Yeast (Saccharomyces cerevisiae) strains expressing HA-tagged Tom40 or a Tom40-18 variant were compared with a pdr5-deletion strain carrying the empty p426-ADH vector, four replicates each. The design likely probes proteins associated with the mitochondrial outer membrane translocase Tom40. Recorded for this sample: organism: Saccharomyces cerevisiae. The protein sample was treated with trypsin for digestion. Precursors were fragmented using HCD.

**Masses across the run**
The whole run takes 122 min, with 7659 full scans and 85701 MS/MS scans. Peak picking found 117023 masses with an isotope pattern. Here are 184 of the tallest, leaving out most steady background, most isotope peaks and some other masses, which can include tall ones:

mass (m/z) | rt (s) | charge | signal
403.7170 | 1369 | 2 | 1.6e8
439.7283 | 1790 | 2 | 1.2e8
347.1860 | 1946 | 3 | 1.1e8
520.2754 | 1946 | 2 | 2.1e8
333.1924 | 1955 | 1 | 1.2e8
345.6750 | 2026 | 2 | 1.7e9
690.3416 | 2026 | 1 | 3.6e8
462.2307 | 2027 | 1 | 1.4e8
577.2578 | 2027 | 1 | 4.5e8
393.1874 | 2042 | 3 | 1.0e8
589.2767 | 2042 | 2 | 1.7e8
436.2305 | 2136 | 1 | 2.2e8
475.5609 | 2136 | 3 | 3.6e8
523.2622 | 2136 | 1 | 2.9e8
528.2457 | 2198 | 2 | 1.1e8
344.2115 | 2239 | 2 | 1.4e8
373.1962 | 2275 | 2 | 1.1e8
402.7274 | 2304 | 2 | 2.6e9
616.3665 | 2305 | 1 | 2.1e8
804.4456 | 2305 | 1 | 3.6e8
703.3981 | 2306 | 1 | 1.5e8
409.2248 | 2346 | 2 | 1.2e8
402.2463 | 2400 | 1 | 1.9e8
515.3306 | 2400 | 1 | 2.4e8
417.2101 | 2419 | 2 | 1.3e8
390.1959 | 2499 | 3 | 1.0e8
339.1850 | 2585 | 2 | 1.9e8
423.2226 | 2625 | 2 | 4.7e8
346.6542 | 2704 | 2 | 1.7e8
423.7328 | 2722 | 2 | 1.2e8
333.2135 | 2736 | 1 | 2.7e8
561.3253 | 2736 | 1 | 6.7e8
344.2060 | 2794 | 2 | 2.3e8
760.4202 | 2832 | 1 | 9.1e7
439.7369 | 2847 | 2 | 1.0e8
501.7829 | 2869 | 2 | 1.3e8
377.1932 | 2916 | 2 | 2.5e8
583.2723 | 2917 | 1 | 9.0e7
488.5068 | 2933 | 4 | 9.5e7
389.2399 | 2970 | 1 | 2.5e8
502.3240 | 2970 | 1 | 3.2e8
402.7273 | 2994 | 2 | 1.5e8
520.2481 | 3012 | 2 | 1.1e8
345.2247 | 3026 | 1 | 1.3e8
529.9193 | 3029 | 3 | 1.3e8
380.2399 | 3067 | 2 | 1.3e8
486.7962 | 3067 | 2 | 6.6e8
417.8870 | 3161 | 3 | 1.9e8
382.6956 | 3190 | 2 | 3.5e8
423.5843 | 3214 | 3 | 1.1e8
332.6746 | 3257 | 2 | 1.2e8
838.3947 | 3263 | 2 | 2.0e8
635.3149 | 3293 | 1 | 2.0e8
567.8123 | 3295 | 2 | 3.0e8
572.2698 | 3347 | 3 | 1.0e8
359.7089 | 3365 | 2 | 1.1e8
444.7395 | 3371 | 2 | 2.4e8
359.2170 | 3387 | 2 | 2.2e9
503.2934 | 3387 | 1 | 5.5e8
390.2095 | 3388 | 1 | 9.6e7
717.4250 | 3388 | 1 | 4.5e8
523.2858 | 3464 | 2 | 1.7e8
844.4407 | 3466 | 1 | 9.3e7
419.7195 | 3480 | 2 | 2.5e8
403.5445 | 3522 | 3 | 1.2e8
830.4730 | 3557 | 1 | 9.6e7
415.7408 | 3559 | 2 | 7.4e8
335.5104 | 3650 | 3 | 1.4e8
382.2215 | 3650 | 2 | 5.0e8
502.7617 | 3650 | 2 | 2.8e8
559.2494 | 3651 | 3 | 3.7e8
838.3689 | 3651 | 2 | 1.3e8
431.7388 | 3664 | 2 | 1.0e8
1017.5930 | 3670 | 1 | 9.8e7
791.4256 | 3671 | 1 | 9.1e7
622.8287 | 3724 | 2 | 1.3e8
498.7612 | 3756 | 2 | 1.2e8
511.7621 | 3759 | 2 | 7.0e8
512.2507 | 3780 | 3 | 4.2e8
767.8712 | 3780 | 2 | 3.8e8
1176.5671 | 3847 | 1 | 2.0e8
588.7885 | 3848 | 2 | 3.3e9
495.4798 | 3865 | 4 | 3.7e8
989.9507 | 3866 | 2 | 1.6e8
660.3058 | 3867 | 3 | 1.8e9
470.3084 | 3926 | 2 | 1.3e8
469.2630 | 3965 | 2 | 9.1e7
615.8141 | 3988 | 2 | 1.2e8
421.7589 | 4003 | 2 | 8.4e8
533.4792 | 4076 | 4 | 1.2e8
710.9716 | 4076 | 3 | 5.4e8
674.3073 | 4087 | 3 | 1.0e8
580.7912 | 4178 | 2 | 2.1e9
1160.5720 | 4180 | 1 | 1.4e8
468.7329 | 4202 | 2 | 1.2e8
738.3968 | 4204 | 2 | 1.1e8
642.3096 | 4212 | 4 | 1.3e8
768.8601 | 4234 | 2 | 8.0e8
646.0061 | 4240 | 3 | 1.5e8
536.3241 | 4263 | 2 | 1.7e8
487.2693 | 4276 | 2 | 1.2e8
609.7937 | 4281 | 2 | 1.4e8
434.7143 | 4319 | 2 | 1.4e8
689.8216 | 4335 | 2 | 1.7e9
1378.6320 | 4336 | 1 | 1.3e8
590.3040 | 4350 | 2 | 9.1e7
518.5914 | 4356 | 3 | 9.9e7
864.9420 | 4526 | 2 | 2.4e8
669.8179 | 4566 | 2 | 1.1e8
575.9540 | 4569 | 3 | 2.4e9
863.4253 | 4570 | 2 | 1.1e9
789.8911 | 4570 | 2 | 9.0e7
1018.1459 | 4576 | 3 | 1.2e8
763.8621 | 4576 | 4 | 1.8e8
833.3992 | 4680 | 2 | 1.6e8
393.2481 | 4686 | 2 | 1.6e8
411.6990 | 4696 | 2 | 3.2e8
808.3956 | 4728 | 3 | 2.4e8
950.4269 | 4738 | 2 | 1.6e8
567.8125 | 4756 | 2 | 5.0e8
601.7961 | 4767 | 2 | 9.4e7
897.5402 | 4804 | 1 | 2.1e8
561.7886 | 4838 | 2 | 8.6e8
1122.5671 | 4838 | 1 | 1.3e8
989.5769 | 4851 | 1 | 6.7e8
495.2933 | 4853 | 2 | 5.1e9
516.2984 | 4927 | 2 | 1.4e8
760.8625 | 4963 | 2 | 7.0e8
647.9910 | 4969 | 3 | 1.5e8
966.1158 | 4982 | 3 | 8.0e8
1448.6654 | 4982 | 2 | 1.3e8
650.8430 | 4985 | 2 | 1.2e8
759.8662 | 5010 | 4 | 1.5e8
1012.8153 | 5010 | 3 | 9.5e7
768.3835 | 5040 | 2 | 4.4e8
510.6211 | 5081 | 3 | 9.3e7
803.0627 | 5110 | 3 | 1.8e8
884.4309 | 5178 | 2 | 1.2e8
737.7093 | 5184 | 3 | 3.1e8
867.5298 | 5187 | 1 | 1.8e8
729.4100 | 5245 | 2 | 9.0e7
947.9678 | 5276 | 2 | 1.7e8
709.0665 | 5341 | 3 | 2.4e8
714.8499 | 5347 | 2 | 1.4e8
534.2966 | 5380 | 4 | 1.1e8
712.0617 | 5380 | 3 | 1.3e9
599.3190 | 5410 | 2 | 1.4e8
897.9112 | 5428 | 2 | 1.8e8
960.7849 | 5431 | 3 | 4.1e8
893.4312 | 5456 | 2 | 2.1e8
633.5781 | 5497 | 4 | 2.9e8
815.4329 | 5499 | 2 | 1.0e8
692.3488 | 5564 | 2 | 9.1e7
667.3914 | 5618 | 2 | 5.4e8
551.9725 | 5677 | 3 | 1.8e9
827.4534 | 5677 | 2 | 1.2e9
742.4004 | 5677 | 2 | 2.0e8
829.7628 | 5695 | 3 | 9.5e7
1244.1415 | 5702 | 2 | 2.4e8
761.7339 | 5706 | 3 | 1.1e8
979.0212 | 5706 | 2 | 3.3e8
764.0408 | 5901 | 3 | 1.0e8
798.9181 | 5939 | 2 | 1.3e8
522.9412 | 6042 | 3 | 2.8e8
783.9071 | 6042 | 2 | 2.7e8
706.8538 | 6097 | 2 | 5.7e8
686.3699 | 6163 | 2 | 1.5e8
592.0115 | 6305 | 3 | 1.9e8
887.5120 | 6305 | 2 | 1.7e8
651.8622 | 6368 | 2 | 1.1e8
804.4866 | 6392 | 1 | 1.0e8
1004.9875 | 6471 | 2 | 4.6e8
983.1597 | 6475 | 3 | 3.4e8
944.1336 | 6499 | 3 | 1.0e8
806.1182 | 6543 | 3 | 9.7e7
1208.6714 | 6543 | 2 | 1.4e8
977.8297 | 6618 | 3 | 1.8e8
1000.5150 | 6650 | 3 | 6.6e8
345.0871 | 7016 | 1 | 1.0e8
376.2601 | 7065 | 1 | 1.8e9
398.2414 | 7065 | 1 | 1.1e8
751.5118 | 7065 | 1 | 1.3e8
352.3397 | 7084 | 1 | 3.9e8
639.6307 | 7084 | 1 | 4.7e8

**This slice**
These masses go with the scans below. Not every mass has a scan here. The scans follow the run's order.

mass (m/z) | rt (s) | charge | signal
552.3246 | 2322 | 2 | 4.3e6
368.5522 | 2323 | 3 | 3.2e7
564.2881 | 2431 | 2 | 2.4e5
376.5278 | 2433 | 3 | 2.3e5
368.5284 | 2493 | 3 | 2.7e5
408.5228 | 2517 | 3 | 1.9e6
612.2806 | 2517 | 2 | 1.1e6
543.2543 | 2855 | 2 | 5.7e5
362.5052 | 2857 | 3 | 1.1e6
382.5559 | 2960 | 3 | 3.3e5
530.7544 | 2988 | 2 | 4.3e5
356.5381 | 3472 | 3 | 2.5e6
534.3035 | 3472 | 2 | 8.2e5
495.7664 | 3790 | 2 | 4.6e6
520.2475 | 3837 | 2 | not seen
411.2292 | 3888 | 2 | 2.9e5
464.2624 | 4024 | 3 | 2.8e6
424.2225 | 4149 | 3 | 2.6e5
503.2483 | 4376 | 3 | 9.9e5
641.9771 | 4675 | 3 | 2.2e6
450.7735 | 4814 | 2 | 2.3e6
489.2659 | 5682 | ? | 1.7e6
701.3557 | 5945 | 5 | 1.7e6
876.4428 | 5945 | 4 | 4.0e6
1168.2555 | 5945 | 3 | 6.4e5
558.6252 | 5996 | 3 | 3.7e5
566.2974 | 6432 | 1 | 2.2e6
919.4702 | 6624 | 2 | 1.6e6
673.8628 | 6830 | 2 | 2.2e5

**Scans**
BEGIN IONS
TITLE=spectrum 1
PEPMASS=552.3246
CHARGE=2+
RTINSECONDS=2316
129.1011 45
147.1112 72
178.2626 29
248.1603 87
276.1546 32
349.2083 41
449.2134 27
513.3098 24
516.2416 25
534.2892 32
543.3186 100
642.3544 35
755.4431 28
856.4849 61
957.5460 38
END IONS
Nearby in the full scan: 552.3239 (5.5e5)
Candidates, best first:
1. RKVEELTTK (99%)
Ions assigned:
147.1112 y1
248.1603 y2
349.2083 y3
513.3098 b4
642.3544 b5
755.4431 b6
856.4849 b7
957.5460 b8
129.1011 y1-H2O
543.3186 p-H2O 2+

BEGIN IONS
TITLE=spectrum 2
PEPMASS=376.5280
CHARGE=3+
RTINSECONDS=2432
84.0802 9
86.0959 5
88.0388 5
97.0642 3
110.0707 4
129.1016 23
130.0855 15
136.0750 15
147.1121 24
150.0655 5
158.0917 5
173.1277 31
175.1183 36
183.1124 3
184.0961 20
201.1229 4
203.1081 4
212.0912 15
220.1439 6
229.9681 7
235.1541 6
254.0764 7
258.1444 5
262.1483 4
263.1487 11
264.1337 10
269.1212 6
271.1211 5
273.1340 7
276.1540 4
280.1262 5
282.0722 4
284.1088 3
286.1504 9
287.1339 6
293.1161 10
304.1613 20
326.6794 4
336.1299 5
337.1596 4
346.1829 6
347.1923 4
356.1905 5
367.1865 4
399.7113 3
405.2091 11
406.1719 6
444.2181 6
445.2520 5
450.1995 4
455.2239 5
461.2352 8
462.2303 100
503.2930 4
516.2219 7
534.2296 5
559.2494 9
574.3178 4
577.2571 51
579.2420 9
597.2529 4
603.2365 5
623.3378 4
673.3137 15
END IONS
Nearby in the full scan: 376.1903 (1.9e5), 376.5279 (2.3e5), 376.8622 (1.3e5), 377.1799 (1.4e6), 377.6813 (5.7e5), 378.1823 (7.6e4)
Candidates, best first:
1. SLESHQVAEK (99%)
Ions assigned:
147.1121 y1
276.1540 y2
347.1923 y3
574.3178 y5
356.1905 y6 2+
399.7113 y7 2+
201.1229 b2
129.1016 y1-H2O
130.0855 y1-NH3
258.1444 y2-H2O
455.2239 y8-H2O 2+
183.1124 b2-H2O
173.1277 a2
84.0802 imm. K-NH3
86.0959 imm. L/I
110.0707 imm. H

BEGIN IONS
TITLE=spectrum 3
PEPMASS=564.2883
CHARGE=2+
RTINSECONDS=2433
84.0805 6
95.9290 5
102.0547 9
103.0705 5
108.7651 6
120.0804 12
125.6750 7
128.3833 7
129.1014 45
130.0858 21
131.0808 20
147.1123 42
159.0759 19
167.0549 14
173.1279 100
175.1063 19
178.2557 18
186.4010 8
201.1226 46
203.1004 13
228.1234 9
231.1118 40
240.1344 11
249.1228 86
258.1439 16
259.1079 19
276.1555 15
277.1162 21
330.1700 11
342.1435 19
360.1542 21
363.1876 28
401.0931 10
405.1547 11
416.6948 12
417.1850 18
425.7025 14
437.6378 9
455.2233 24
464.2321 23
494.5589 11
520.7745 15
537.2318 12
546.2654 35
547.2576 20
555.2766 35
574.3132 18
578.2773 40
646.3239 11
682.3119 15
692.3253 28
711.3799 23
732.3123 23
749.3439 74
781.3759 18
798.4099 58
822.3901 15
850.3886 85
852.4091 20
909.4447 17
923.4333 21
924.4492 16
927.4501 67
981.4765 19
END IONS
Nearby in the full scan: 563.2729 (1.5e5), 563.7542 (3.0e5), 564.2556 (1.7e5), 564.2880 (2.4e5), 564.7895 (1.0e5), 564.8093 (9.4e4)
Same neutral mass as scan 2, in a different charge state and at about the same time. The peaks in common include scan 2's b2, y1, y2 and y5.
Candidates, best first:
1. SLESHQVAEK (99%)
Ions assigned:
147.1123 y1
276.1555 y2
574.3132 y5
711.3799 y6
798.4099 y7
927.4501 y8
464.2321 y8 2+
520.7745 y9 2+
201.1226 b2
330.1700 b3
682.3119 b6
781.3759 b7
852.4091 b8
981.4765 b9
129.1014 y1-H2O
130.0858 y1-NH3
258.1439 y2-H2O
909.4447 y8-H2O
455.2233 y8-H2O 2+
173.1279 a2
555.2766 p-H2O 2+
84.0805 imm. K-NH3
102.0547 imm. E
Probably co-isolated: EFTGNSQSEK, charge 2, m/z 563.75; its peaks: b2 277.1162, y3 363.1876, y5 578.2773, y7 749.3439, y8 850.3886

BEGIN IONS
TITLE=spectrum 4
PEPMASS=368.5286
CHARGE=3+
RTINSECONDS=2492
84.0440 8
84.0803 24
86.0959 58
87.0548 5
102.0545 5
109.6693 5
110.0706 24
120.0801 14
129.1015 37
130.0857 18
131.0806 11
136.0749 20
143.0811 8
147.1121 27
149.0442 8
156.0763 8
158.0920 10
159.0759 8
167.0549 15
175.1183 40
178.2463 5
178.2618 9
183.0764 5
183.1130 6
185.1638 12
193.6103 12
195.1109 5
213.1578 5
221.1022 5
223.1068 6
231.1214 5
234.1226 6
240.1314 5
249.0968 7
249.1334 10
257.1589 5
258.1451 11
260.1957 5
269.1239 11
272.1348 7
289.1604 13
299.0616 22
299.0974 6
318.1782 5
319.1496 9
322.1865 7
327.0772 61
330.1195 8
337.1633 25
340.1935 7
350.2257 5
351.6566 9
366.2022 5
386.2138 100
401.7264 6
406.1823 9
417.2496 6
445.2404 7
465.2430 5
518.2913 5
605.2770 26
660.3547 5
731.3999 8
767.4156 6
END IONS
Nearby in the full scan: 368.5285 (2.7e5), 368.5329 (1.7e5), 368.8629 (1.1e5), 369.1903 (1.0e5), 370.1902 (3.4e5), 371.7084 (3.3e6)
Candidates, best first:
1. AQHPGNIPNR (80%)
2. anything else (20%)
Ions assigned:
175.1183 y1
289.1604 y2
386.2138 y3
193.6103 y3 2+
767.4156 y7
337.1633 b3
605.2770 b6
158.0920 y1-NH3
272.1348 y2-NH3
183.0764 b2-NH3
319.1496 b3-H2O
269.1239 internal-PGN
406.1823 internal-HPGN
84.0440 imm. Q-NH3
86.0959 imm. L/I
87.0548 imm. N
110.0706 imm. H

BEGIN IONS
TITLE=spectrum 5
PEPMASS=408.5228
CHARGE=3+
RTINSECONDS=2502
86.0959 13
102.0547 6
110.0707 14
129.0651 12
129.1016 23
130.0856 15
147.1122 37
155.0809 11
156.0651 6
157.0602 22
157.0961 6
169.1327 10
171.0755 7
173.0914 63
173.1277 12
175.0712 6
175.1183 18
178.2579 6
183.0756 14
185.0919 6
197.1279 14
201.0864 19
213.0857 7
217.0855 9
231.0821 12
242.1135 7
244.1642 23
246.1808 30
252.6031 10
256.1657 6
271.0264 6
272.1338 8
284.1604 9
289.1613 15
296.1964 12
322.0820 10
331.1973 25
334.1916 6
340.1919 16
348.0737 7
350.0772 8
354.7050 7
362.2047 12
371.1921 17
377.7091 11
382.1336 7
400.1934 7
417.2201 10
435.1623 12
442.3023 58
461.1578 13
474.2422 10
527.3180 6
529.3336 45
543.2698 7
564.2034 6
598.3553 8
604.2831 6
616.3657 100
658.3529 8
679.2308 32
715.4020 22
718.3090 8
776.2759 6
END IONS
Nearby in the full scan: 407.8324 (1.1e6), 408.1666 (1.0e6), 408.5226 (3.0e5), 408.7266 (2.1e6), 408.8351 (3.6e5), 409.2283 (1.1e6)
Candidates, best first:
1. EDAHEDPVSPK (90%)
Ions assigned:
147.1122 y1
244.1642 y2
331.1973 y3
527.3180 y5
129.1016 y1-H2O
130.0856 y1-NH3
157.0961 y3-H2O 2+
435.1623 b4-H2O
564.2034 b5-H2O
679.2308 b6-H2O
776.2759 b7-H2O
102.0547 a1
217.0855 a2
284.1604 internal-PVS
382.1336 internal-HED
110.0707 imm. H

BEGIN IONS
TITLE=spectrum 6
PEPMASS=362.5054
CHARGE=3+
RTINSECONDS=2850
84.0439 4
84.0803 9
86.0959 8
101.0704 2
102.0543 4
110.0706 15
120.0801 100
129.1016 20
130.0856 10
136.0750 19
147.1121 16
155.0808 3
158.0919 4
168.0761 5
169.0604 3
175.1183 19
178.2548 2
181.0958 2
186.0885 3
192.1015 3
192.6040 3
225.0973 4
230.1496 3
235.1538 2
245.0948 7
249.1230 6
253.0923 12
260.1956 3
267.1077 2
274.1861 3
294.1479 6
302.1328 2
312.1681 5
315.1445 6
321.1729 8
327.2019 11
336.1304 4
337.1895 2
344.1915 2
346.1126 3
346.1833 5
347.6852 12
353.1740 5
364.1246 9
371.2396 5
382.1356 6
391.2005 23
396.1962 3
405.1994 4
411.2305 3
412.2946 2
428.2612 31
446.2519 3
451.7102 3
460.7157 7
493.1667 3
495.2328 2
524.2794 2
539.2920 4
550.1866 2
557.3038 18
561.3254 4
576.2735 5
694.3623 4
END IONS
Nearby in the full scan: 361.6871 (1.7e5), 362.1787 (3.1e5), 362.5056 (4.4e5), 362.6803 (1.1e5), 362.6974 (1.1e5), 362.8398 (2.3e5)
Candidates, best first:
1. FEDHEGPVR (99%)
Ions assigned:
175.1183 y1
274.1861 y2
371.2396 y3
428.2612 y4
557.3038 y5
694.3623 y6
347.6852 y6 2+
405.1994 y7 2+
158.0919 y1-NH3
411.2305 y4-NH3
539.2920 y5-H2O
396.1962 y7-H2O 2+
460.7157 y8-H2O 2+
249.1230 a2
155.0808 internal-GP
225.0973 internal-DH-CO
253.0923 internal-DH
267.1077 internal-HE
364.1246 internal-EDH-H2O
382.1356 internal-EDH
84.0439 imm. E-H2O
102.0543 imm. E
110.0706 imm. H
120.0801 imm. F

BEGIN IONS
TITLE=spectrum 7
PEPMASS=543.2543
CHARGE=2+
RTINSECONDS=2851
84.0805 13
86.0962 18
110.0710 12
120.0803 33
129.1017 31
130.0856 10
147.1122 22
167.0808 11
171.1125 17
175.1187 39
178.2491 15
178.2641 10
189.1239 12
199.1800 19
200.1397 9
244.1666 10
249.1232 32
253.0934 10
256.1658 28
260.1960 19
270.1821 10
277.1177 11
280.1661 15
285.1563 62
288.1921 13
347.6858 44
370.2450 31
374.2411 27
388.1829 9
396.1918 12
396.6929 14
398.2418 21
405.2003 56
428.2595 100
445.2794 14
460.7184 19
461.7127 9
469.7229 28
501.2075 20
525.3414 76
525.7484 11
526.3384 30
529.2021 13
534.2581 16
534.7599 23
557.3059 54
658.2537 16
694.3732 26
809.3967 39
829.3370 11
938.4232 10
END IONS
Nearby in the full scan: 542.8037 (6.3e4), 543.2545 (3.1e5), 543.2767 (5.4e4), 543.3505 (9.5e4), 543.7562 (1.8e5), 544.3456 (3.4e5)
Same neutral mass as scan 6, at another charge and at about the same time. The peaks in common include that scan's y1, y4, y5, y6, y6 2+ and y7 2+.
Candidates, best first:
1. FEDHEGPVR (99%)
Ions assigned:
175.1187 y1
428.2595 y4
557.3059 y5
694.3732 y6
347.6858 y6 2+
809.3967 y7
405.2003 y7 2+
938.4232 y8
469.7229 y8 2+
277.1177 b2
529.2021 b4
658.2537 b5
396.1918 y7-H2O 2+
396.6929 y7-NH3 2+
460.7184 y8-H2O 2+
249.1232 a2
501.2075 a4
534.2581 p-H2O 2+
253.0934 internal-DH
110.0710 imm. H
120.0803 imm. F

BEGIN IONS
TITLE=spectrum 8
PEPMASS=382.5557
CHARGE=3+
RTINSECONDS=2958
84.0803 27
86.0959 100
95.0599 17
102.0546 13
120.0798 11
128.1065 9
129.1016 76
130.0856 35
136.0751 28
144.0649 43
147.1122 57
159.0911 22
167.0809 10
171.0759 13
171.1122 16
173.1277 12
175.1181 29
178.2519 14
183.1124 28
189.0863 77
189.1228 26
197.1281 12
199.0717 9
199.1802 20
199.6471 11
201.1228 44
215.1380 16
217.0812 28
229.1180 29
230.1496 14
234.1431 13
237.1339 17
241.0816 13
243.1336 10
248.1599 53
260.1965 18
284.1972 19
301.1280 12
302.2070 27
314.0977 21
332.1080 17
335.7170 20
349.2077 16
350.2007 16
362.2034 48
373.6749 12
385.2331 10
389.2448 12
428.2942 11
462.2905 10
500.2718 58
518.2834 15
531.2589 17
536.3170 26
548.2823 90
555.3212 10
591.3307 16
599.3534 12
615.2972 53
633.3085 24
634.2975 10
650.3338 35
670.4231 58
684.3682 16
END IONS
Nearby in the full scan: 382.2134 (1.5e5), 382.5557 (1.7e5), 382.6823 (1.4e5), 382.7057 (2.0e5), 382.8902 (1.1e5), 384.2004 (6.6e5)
Candidates, best first:
1. RK(+42.01)VEELTTK (35%)
2. (+42.01)-RKVEELTTK (25%)
3. anything else (40%)
Ions assigned (top candidate):
147.1122 y1
248.1599 y2
349.2077 y3
462.2905 y4
591.3307 y5
555.3212 b4
684.3682 b5
500.2718 b8 2+
129.1016 y1-H2O
130.0856 y1-NH3
230.1496 y2-H2O
84.0803 imm. K-NH3
86.0959 imm. L/I
102.0546 imm. E

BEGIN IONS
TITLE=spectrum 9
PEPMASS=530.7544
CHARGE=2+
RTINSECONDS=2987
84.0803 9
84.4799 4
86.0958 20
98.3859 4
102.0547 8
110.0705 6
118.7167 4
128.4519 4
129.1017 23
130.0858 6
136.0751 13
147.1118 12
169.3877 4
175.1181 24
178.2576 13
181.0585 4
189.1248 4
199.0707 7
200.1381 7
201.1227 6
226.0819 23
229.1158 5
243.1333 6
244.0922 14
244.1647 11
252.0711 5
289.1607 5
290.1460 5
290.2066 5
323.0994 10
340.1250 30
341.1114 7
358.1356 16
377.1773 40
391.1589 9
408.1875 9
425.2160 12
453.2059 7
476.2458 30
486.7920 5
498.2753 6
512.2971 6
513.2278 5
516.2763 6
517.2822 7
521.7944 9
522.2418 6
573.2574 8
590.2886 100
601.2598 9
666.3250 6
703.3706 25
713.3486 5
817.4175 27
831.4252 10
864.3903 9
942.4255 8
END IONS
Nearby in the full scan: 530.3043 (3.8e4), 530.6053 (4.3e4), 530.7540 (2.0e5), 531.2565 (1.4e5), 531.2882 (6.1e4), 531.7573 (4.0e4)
Candidates, best first:
1. ENNINVSDR (99%)
Ions assigned:
175.1181 y1
290.1460 y2
377.1773 y3
476.2458 y4
590.2886 y5
703.3706 y6
817.4175 y7
244.0922 b2
358.1356 b3
573.2574 y5-NH3
226.0819 b2-H2O
340.1250 b3-H2O
341.1114 b3-NH3
453.2059 b4-H2O
666.3250 b6-H2O
102.0547 a1
522.2418 p-NH3 2+
86.0958 imm. L/I

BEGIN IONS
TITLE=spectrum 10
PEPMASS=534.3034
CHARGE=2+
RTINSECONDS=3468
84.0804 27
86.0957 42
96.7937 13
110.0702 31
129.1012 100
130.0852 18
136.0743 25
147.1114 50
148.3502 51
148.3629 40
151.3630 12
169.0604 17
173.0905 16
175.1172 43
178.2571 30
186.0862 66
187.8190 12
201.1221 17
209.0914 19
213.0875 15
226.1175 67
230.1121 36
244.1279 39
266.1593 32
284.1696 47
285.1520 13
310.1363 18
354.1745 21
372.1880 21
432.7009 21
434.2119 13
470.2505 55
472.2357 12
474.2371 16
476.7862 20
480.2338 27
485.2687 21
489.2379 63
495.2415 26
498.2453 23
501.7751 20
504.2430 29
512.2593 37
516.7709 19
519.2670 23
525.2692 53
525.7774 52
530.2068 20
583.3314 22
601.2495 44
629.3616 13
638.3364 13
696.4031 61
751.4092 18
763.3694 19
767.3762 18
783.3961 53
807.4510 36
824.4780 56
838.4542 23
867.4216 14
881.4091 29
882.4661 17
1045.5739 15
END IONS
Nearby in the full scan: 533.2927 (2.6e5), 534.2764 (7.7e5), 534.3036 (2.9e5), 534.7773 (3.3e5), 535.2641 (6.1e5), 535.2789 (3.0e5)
Candidates, best first:
1. DKQLIWHK (99%)
Ions assigned:
147.1114 y1
284.1696 y2
470.2505 y3
583.3314 y4
824.4780 y6
476.7862 y7 2+
244.1279 b2
372.1880 b3
485.2687 b4
129.1012 y1-H2O
130.0852 y1-NH3
266.1593 y2-H2O
807.4510 y6-NH3
226.1175 b2-H2O
354.1745 b3-H2O
84.0804 imm. K-NH3
86.0957 imm. L/I
110.0702 imm. H

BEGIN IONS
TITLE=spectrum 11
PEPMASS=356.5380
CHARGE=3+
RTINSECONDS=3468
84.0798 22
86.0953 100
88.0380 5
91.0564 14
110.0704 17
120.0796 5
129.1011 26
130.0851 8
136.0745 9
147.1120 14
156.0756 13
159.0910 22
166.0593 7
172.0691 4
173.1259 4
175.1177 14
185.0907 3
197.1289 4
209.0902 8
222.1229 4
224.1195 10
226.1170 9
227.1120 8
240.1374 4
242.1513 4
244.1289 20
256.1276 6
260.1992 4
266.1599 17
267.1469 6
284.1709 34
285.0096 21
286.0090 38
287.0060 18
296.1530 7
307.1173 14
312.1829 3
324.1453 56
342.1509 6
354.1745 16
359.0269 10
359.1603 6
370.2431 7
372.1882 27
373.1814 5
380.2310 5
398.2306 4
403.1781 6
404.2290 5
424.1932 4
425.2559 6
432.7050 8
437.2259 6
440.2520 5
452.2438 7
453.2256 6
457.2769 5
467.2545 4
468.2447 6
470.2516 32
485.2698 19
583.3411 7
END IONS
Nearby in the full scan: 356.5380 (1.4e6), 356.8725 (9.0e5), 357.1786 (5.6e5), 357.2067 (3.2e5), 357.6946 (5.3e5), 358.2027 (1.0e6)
The same neutral mass as scan 10, in a different charge state and at about the same time. The peaks in common include scan 10's b2, b3, b4, y1, y2, y3 and y4.
Candidates, best first:
1. DKQLIWHK (99%)
Ions assigned:
147.1120 y1
284.1709 y2
470.2516 y3
583.3411 y4
244.1289 b2
372.1882 b3
485.2698 b4
129.1011 y1-H2O
130.0851 y1-NH3
266.1599 y2-H2O
267.1469 y2-NH3
453.2256 y3-NH3
227.1120 y3-NH3 2+
404.2290 y6-NH3 2+
226.1170 b2-H2O
354.1745 b3-H2O
467.2545 b4-H2O
468.2447 b4-NH3
452.2438 b7-H2O 2+
88.0380 a1
457.2769 a4
242.1513 internal-QL
296.1530 internal-WH-CO
324.1453 internal-WH
370.2431 internal-KQL
437.2259 internal-IWH
84.0798 imm. K-NH3
86.0953 imm. L/I
110.0704 imm. H
159.0910 imm. W

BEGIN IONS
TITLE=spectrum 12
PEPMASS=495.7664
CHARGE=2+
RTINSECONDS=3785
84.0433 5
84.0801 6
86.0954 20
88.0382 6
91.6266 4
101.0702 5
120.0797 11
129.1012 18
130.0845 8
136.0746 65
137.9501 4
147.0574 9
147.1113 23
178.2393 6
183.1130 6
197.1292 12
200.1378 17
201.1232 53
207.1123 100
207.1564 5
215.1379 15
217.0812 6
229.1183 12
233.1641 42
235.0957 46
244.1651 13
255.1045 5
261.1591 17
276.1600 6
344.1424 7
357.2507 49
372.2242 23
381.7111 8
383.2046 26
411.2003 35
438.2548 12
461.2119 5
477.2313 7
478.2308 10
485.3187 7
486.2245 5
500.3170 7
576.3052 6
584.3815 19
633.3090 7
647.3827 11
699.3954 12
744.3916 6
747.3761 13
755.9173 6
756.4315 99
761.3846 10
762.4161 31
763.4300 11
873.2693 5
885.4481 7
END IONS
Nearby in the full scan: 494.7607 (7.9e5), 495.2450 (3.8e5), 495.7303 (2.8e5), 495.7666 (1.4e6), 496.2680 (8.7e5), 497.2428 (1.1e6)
Candidates, best first:
1. DLDFKPAGK (99%)
Ions assigned:
147.1113 y1
372.2242 y4
500.3170 y5
647.3827 y6
762.4161 y7
381.7111 y7 2+
438.2548 y8 2+
229.1183 b2
344.1424 b3
129.1012 y1-H2O
130.0845 y1-NH3
744.3916 y7-H2O
88.0382 a1
201.1232 a2
84.0801 imm. K-NH3
86.0954 imm. L/I
120.0797 imm. F

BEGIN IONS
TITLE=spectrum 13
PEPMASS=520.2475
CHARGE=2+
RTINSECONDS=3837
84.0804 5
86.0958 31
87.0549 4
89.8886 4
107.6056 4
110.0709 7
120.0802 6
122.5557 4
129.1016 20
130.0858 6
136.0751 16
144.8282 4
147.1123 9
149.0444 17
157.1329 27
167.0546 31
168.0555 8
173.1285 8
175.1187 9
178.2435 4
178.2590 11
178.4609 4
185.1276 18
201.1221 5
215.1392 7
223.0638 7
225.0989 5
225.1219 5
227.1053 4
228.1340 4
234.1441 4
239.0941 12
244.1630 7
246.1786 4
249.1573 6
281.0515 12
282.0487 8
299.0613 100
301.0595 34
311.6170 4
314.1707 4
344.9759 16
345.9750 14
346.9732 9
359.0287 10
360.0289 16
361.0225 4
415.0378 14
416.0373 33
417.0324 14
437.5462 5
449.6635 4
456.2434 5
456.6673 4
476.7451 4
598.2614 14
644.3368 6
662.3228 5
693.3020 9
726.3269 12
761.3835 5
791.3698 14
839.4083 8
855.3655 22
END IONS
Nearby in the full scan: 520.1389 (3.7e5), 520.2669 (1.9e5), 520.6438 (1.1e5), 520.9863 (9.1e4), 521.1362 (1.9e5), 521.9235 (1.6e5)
Candidates, best first:
1. ALEQFM(+15.99)ER (95%)
Ions assigned:
175.1187 y1
598.2614 y4
726.3269 y5
855.3655 y6
185.1276 b2
314.1707 b3
662.3228 y5-CH4SO
791.3698 y6-CH4SO
157.1329 a2
86.0958 imm. L/I
120.0802 imm. F

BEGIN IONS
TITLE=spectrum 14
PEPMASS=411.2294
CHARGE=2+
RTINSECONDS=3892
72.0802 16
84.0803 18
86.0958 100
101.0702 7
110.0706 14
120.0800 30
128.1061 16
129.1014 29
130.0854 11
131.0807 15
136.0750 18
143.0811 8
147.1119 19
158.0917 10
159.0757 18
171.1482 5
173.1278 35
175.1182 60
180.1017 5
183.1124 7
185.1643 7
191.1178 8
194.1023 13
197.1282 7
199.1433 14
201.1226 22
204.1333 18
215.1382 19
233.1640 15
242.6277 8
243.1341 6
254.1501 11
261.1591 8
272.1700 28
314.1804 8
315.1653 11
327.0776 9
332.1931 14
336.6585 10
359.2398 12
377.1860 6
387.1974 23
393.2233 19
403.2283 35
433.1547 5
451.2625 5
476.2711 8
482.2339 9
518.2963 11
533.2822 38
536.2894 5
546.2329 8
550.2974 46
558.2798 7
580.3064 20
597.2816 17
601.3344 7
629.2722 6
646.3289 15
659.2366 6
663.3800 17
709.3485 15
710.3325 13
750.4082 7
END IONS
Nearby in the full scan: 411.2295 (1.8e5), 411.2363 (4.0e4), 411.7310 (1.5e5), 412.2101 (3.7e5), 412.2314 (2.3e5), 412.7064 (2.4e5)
Candidates, best first:
1. ASLFAQGK (99%)
Ions assigned:
147.1119 y1
204.1333 y2
332.1931 y3
403.2283 y4
550.2974 y5
663.3800 y6
750.4082 y7
159.0757 b2
129.1014 y1-H2O
130.0854 y1-NH3
314.1804 y3-H2O
315.1653 y3-NH3
254.1501 b3-H2O
131.0807 a2
84.0803 imm. K-NH3
86.0958 imm. L/I
101.0702 imm. Q
120.0800 imm. F

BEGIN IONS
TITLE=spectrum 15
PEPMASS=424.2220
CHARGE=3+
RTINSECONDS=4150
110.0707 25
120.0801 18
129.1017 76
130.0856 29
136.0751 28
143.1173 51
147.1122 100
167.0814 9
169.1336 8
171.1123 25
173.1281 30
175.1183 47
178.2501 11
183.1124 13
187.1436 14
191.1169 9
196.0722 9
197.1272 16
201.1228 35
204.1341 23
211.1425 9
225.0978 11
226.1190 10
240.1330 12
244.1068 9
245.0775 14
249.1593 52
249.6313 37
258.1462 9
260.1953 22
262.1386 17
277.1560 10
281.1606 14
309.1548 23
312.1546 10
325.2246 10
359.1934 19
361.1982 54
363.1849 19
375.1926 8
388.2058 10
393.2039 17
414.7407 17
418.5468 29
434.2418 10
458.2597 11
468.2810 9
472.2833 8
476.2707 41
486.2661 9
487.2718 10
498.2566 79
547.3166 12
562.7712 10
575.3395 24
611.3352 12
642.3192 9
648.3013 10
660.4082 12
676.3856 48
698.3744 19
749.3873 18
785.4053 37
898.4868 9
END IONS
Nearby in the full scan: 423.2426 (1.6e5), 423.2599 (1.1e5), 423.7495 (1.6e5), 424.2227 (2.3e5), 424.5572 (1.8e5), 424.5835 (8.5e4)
Candidates, best first:
1. KEDLSSIHWR (99%)
Ions assigned:
175.1183 y1
361.1982 y2
498.2566 y3
249.6313 y3 2+
611.3352 y4
698.3744 y5
785.4053 y6
393.2039 y6 2+
898.4868 y7
258.1462 b2
562.7712 y9-H2O 2+
240.1330 b2-H2O
418.5468 p-NH3 3+
110.0707 imm. H

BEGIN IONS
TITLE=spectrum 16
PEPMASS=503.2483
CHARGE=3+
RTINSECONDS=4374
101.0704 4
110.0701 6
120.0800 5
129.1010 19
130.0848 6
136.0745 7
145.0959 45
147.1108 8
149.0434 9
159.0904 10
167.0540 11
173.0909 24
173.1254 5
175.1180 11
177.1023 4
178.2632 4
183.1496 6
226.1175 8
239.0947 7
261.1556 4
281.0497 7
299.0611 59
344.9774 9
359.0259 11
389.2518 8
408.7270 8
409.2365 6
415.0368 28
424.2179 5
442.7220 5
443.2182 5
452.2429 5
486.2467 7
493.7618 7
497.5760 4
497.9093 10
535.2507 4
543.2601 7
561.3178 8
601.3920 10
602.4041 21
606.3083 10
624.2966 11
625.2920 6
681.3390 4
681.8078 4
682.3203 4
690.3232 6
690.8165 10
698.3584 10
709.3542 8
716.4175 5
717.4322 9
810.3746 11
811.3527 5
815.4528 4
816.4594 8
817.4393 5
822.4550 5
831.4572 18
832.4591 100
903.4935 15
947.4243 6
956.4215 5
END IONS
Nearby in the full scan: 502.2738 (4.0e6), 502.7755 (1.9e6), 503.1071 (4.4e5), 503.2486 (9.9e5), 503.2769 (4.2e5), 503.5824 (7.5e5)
Candidates, best first:
1. KGFEVHWAEYNK (99%)
Ions assigned:
147.1108 y1
261.1556 y2
424.2179 y3
624.2966 y5
810.3746 y6
947.4243 y7
690.3232 y11 2+
698.3584 b6
442.7220 b7 2+
129.1010 y1-H2O
130.0848 y1-NH3
535.2507 y4-H2O
681.8078 y11-NH3 2+
681.3390 b6-NH3
497.5760 p-NH3 3+
110.0701 imm. H
120.0800 imm. F
136.0745 imm. Y
159.0904 imm. W

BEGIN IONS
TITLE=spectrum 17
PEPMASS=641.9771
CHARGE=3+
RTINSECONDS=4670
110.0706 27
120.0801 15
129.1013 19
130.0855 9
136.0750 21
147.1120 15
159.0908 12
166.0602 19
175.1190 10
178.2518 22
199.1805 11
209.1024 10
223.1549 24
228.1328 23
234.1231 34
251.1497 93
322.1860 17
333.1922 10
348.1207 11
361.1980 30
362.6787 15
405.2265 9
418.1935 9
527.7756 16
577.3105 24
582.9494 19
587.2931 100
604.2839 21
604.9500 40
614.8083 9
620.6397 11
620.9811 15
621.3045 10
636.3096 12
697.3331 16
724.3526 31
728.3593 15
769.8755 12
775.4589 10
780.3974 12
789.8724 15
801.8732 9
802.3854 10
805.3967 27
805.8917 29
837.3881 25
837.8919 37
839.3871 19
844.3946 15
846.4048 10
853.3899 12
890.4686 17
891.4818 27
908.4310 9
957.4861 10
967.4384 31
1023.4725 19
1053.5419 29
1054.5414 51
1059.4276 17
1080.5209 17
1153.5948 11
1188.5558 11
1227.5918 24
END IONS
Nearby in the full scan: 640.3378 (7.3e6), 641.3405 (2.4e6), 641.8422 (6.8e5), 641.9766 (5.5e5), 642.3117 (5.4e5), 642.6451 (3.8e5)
Candidates, best first:
1. LHAM(+15.99)EVFLNEHPEWR (99%)
Ions assigned:
175.1190 y1
361.1980 y2
587.2931 y4
724.3526 y5
362.6787 y5 2+
853.3899 y6
967.4384 y7
1080.5209 y8
1227.5918 y9
728.3593 y11 2+
801.8732 y12 2+
837.3881 y13 2+
604.2839 y14 3+
251.1497 b2
322.1860 b3
697.3331 b6
844.3946 b7
957.4861 b8
418.1935 y6-H2O 2+
769.8755 y12-CH4SO 2+
405.2265 b4-CH4SO
223.1549 a2
620.6397 p-CH4SO 3+
209.1024 internal-HA
228.1328 internal-LN
348.1207 internal-AM(+15.99)E
110.0706 imm. H
120.0801 imm. F
159.0908 imm. W
837.8919 y13 2+ isotope

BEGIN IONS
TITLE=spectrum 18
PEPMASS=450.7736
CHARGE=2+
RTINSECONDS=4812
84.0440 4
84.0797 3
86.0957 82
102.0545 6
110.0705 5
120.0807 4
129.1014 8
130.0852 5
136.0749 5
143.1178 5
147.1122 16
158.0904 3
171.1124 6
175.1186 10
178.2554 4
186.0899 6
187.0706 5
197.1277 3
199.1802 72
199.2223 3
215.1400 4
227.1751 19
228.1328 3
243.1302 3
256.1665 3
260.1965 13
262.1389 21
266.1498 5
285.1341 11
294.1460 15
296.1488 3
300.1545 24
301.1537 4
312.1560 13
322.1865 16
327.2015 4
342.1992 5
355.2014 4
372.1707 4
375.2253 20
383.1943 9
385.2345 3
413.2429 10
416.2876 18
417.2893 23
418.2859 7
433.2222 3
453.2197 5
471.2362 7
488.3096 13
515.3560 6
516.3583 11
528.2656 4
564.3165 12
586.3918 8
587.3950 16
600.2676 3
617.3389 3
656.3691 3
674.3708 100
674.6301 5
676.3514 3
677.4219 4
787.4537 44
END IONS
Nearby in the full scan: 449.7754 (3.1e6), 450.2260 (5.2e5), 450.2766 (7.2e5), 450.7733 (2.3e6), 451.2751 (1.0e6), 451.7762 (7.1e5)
Candidates, best first:
1. ILGEILDK (99%)
Ions assigned:
147.1122 y1
262.1389 y2
375.2253 y3
488.3096 y4
674.3708 y6
787.4537 y7
227.1751 b2
413.2429 b4
129.1014 y1-H2O
130.0852 y1-NH3
656.3691 y6-H2O
199.1802 a2
143.1178 internal-LG-CO
171.1124 internal-LG
187.0706 internal-GE
300.1545 internal-LGE
342.1992 internal-ILD
84.0440 imm. E-H2O
84.0797 imm. K-NH3
86.0957 imm. L/I
102.0545 imm. E

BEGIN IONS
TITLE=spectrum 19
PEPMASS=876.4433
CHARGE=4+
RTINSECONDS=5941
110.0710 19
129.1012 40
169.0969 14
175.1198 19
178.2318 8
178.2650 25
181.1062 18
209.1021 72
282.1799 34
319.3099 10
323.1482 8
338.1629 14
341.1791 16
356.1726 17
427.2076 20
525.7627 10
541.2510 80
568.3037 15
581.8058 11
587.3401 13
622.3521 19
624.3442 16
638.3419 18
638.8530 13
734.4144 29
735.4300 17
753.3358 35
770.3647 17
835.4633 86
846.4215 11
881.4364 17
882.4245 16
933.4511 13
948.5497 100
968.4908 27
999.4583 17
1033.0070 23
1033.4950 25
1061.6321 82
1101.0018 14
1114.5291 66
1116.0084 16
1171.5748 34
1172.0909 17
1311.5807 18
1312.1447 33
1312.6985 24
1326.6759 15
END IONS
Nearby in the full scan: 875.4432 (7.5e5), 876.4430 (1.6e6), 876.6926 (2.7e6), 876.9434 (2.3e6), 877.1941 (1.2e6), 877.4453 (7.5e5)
Candidates, best first:
1. HAFANPDKPALIYEADDESDNKIITFGELLR (99%)
Ions assigned:
175.1198 y1
587.3401 y5
734.4144 y6
835.4633 y7
948.5497 y8
1061.6321 y9
968.4908 y17 2+
1033.0070 y18 2+
1114.5291 y19 2+
209.1021 b2
356.1726 b3
427.2076 b4
541.2510 b5
753.3358 b7
881.4364 b8
581.8058 b11 2+
638.3419 b12 2+
999.4583 b18 2+
338.1629 b3-H2O
181.1062 a2
169.0969 internal-PA
282.1799 internal-PAL
341.1791 internal-PDK
622.3521 internal-PDKPAL
110.0710 imm. H

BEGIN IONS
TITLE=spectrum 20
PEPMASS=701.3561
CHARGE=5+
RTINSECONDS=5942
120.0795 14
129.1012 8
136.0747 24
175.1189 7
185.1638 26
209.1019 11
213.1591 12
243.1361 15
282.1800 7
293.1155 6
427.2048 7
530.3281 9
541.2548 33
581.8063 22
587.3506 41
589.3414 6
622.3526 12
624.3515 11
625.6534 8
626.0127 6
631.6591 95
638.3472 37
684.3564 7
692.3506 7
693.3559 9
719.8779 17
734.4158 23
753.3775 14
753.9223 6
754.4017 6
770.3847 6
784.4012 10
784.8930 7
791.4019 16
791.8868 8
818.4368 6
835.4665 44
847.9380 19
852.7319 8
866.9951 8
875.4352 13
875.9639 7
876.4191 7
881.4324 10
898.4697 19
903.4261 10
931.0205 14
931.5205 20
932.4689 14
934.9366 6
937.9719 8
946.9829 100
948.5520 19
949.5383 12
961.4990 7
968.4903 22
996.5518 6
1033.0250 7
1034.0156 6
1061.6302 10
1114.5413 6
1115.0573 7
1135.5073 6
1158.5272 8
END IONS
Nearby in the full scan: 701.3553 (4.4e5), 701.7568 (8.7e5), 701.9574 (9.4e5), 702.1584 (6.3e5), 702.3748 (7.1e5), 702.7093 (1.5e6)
Same neutral mass as scan 19, at another charge and at about the same time. The peaks in common include scan 19's y5, y6, y7, y8, y9, y17 2+, y18 2+ and y19 2+.
Candidates, best first:
1. HAFANPDKPALIYEADDESDNKIITFGELLR (99%)
Ions assigned:
175.1189 y1
530.3281 y4
587.3506 y5
734.4158 y6
835.4665 y7
948.5520 y8
1061.6302 y9
968.4903 y17 2+
1033.0250 y18 2+
1114.5413 y19 2+
209.1019 b2
427.2048 b4
541.2548 b5
881.4324 b8
581.8063 b11 2+
638.3472 b12 2+
719.8779 b13 2+
784.4012 b14 2+
934.9366 b17 2+
818.4368 y7-NH3
931.5205 y8-NH3
243.1361 internal-EL
282.1800 internal-PAL
293.1155 internal-YE
622.3526 internal-PDKPAL
120.0795 imm. F
136.0747 imm. Y

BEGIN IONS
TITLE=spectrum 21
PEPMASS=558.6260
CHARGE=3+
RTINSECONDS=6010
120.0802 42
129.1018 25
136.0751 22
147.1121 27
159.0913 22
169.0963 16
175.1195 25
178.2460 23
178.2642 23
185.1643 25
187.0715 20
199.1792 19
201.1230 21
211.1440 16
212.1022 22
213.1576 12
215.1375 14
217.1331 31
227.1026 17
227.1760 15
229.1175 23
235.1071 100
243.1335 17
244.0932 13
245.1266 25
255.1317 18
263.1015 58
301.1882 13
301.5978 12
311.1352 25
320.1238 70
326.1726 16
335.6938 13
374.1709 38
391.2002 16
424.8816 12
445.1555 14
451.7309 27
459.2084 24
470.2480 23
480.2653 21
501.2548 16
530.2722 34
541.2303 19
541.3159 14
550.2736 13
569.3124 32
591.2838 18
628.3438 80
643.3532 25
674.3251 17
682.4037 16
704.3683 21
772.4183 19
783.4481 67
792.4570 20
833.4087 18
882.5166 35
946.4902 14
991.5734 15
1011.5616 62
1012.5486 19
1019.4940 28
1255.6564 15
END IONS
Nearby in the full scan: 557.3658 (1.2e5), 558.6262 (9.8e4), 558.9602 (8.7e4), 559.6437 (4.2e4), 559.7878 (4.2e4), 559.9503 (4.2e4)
Candidates, best first:
1. DFGVPFEVTIVSAHR (99%)
Ions assigned:
175.1195 y1
470.2480 y4
569.3124 y5
682.4037 y6
783.4481 y7
882.5166 y8
1011.5616 y9
628.3438 y11 2+
263.1015 b2
320.1238 b3
235.1071 a2
374.1709 internal-PFE
120.0802 imm. F

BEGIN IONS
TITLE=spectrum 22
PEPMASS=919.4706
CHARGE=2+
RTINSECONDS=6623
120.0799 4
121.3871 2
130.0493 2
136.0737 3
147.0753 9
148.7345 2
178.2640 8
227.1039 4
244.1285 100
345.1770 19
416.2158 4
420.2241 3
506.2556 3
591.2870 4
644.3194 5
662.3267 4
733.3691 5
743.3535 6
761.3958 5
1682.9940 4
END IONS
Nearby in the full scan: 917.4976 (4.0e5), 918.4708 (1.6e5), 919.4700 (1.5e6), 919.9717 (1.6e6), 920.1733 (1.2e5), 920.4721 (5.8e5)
Candidates, best first:
1. GEFTGVAVASFLQSVTPQ (90%)
Ions assigned:
147.0753 y1
244.1285 y2
345.1770 y3
591.2870 b6
662.3267 b7
761.3958 b8
130.0493 y1-NH3
227.1039 y2-NH3
644.3194 b7-H2O
416.2158 internal-QSVT
120.0799 imm. F

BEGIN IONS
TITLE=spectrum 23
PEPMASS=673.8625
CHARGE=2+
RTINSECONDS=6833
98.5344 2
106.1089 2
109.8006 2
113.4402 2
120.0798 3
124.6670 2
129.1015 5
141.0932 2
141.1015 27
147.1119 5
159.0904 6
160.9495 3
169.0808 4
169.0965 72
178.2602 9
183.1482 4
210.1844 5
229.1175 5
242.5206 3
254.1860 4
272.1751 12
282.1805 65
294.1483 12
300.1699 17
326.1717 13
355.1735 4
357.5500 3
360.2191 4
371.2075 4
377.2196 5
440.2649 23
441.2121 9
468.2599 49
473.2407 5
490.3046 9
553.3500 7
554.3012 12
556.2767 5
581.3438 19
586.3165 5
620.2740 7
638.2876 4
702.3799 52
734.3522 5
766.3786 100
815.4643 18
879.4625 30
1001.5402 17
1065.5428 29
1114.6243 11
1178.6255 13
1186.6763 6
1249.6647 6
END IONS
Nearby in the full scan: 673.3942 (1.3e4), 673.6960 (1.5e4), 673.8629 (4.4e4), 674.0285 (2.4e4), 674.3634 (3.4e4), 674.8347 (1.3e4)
Candidates, best first:
1. PALWIPDLFM(+15.99)K (99%)
Ions assigned:
147.1119 y1
294.1483 y2
441.2121 y3
554.3012 y4
766.3786 y6
879.4625 y7
1065.5428 y8
1178.6255 y9
1249.6647 y10
169.0965 b2
282.1805 b3
468.2599 b4
581.3438 b5
129.1015 y1-H2O
377.2196 y3-CH4SO
490.3046 y4-CH4SO
702.3799 y6-CH4SO
815.4643 y7-CH4SO
1001.5402 y8-CH4SO
1114.6243 y9-CH4SO
141.1015 a2
254.1860 a3
440.2649 a4
553.3500 a5
229.1175 internal-DL
272.1751 internal-LW-CO
300.1699 internal-LW
326.1717 internal-IPD
371.2075 internal-ALW
473.2407 internal-PDLF
620.2740 internal-PDLFM(+15.99)
120.0798 imm. F
159.0904 imm. W

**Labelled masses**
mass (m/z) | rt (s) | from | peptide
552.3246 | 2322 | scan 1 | RKVEELTTK
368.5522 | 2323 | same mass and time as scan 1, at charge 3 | RKVEELTTK
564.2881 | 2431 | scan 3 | SLESHQVAEK
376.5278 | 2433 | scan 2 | SLESHQVAEK
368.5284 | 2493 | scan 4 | AQHPGNIPNR (uncertain)
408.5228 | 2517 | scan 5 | EDAHEDPVSPK
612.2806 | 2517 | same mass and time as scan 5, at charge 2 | EDAHEDPVSPK
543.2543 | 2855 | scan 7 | FEDHEGPVR
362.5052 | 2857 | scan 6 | FEDHEGPVR
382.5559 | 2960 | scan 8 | RK(+42.01)VEELTTK (only a guess)
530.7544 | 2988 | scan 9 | ENNINVSDR
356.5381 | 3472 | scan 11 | DKQLIWHK
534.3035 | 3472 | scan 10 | DKQLIWHK
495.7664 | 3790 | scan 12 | DLDFKPAGK
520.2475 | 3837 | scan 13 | ALEQFM(+15.99)ER
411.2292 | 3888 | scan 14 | ASLFAQGK
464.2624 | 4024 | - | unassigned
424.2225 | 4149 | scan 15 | KEDLSSIHWR
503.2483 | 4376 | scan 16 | KGFEVHWAEYNK
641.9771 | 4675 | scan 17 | LHAM(+15.99)EVFLNEHPEWR
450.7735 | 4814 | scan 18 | ILGEILDK
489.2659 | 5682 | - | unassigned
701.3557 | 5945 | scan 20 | HAFANPDKPALIYEADDESDNKIITFGELLR
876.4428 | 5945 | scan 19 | HAFANPDKPALIYEADDESDNKIITFGELLR
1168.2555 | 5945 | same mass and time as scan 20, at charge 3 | HAFANPDKPALIYEADDESDNKIITFGELLR
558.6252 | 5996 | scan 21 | DFGVPFEVTIVSAHR
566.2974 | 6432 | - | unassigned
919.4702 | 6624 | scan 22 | GEFTGVAVASFLQSVTPQ
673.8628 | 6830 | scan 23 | PALWIPDLFM(+15.99)K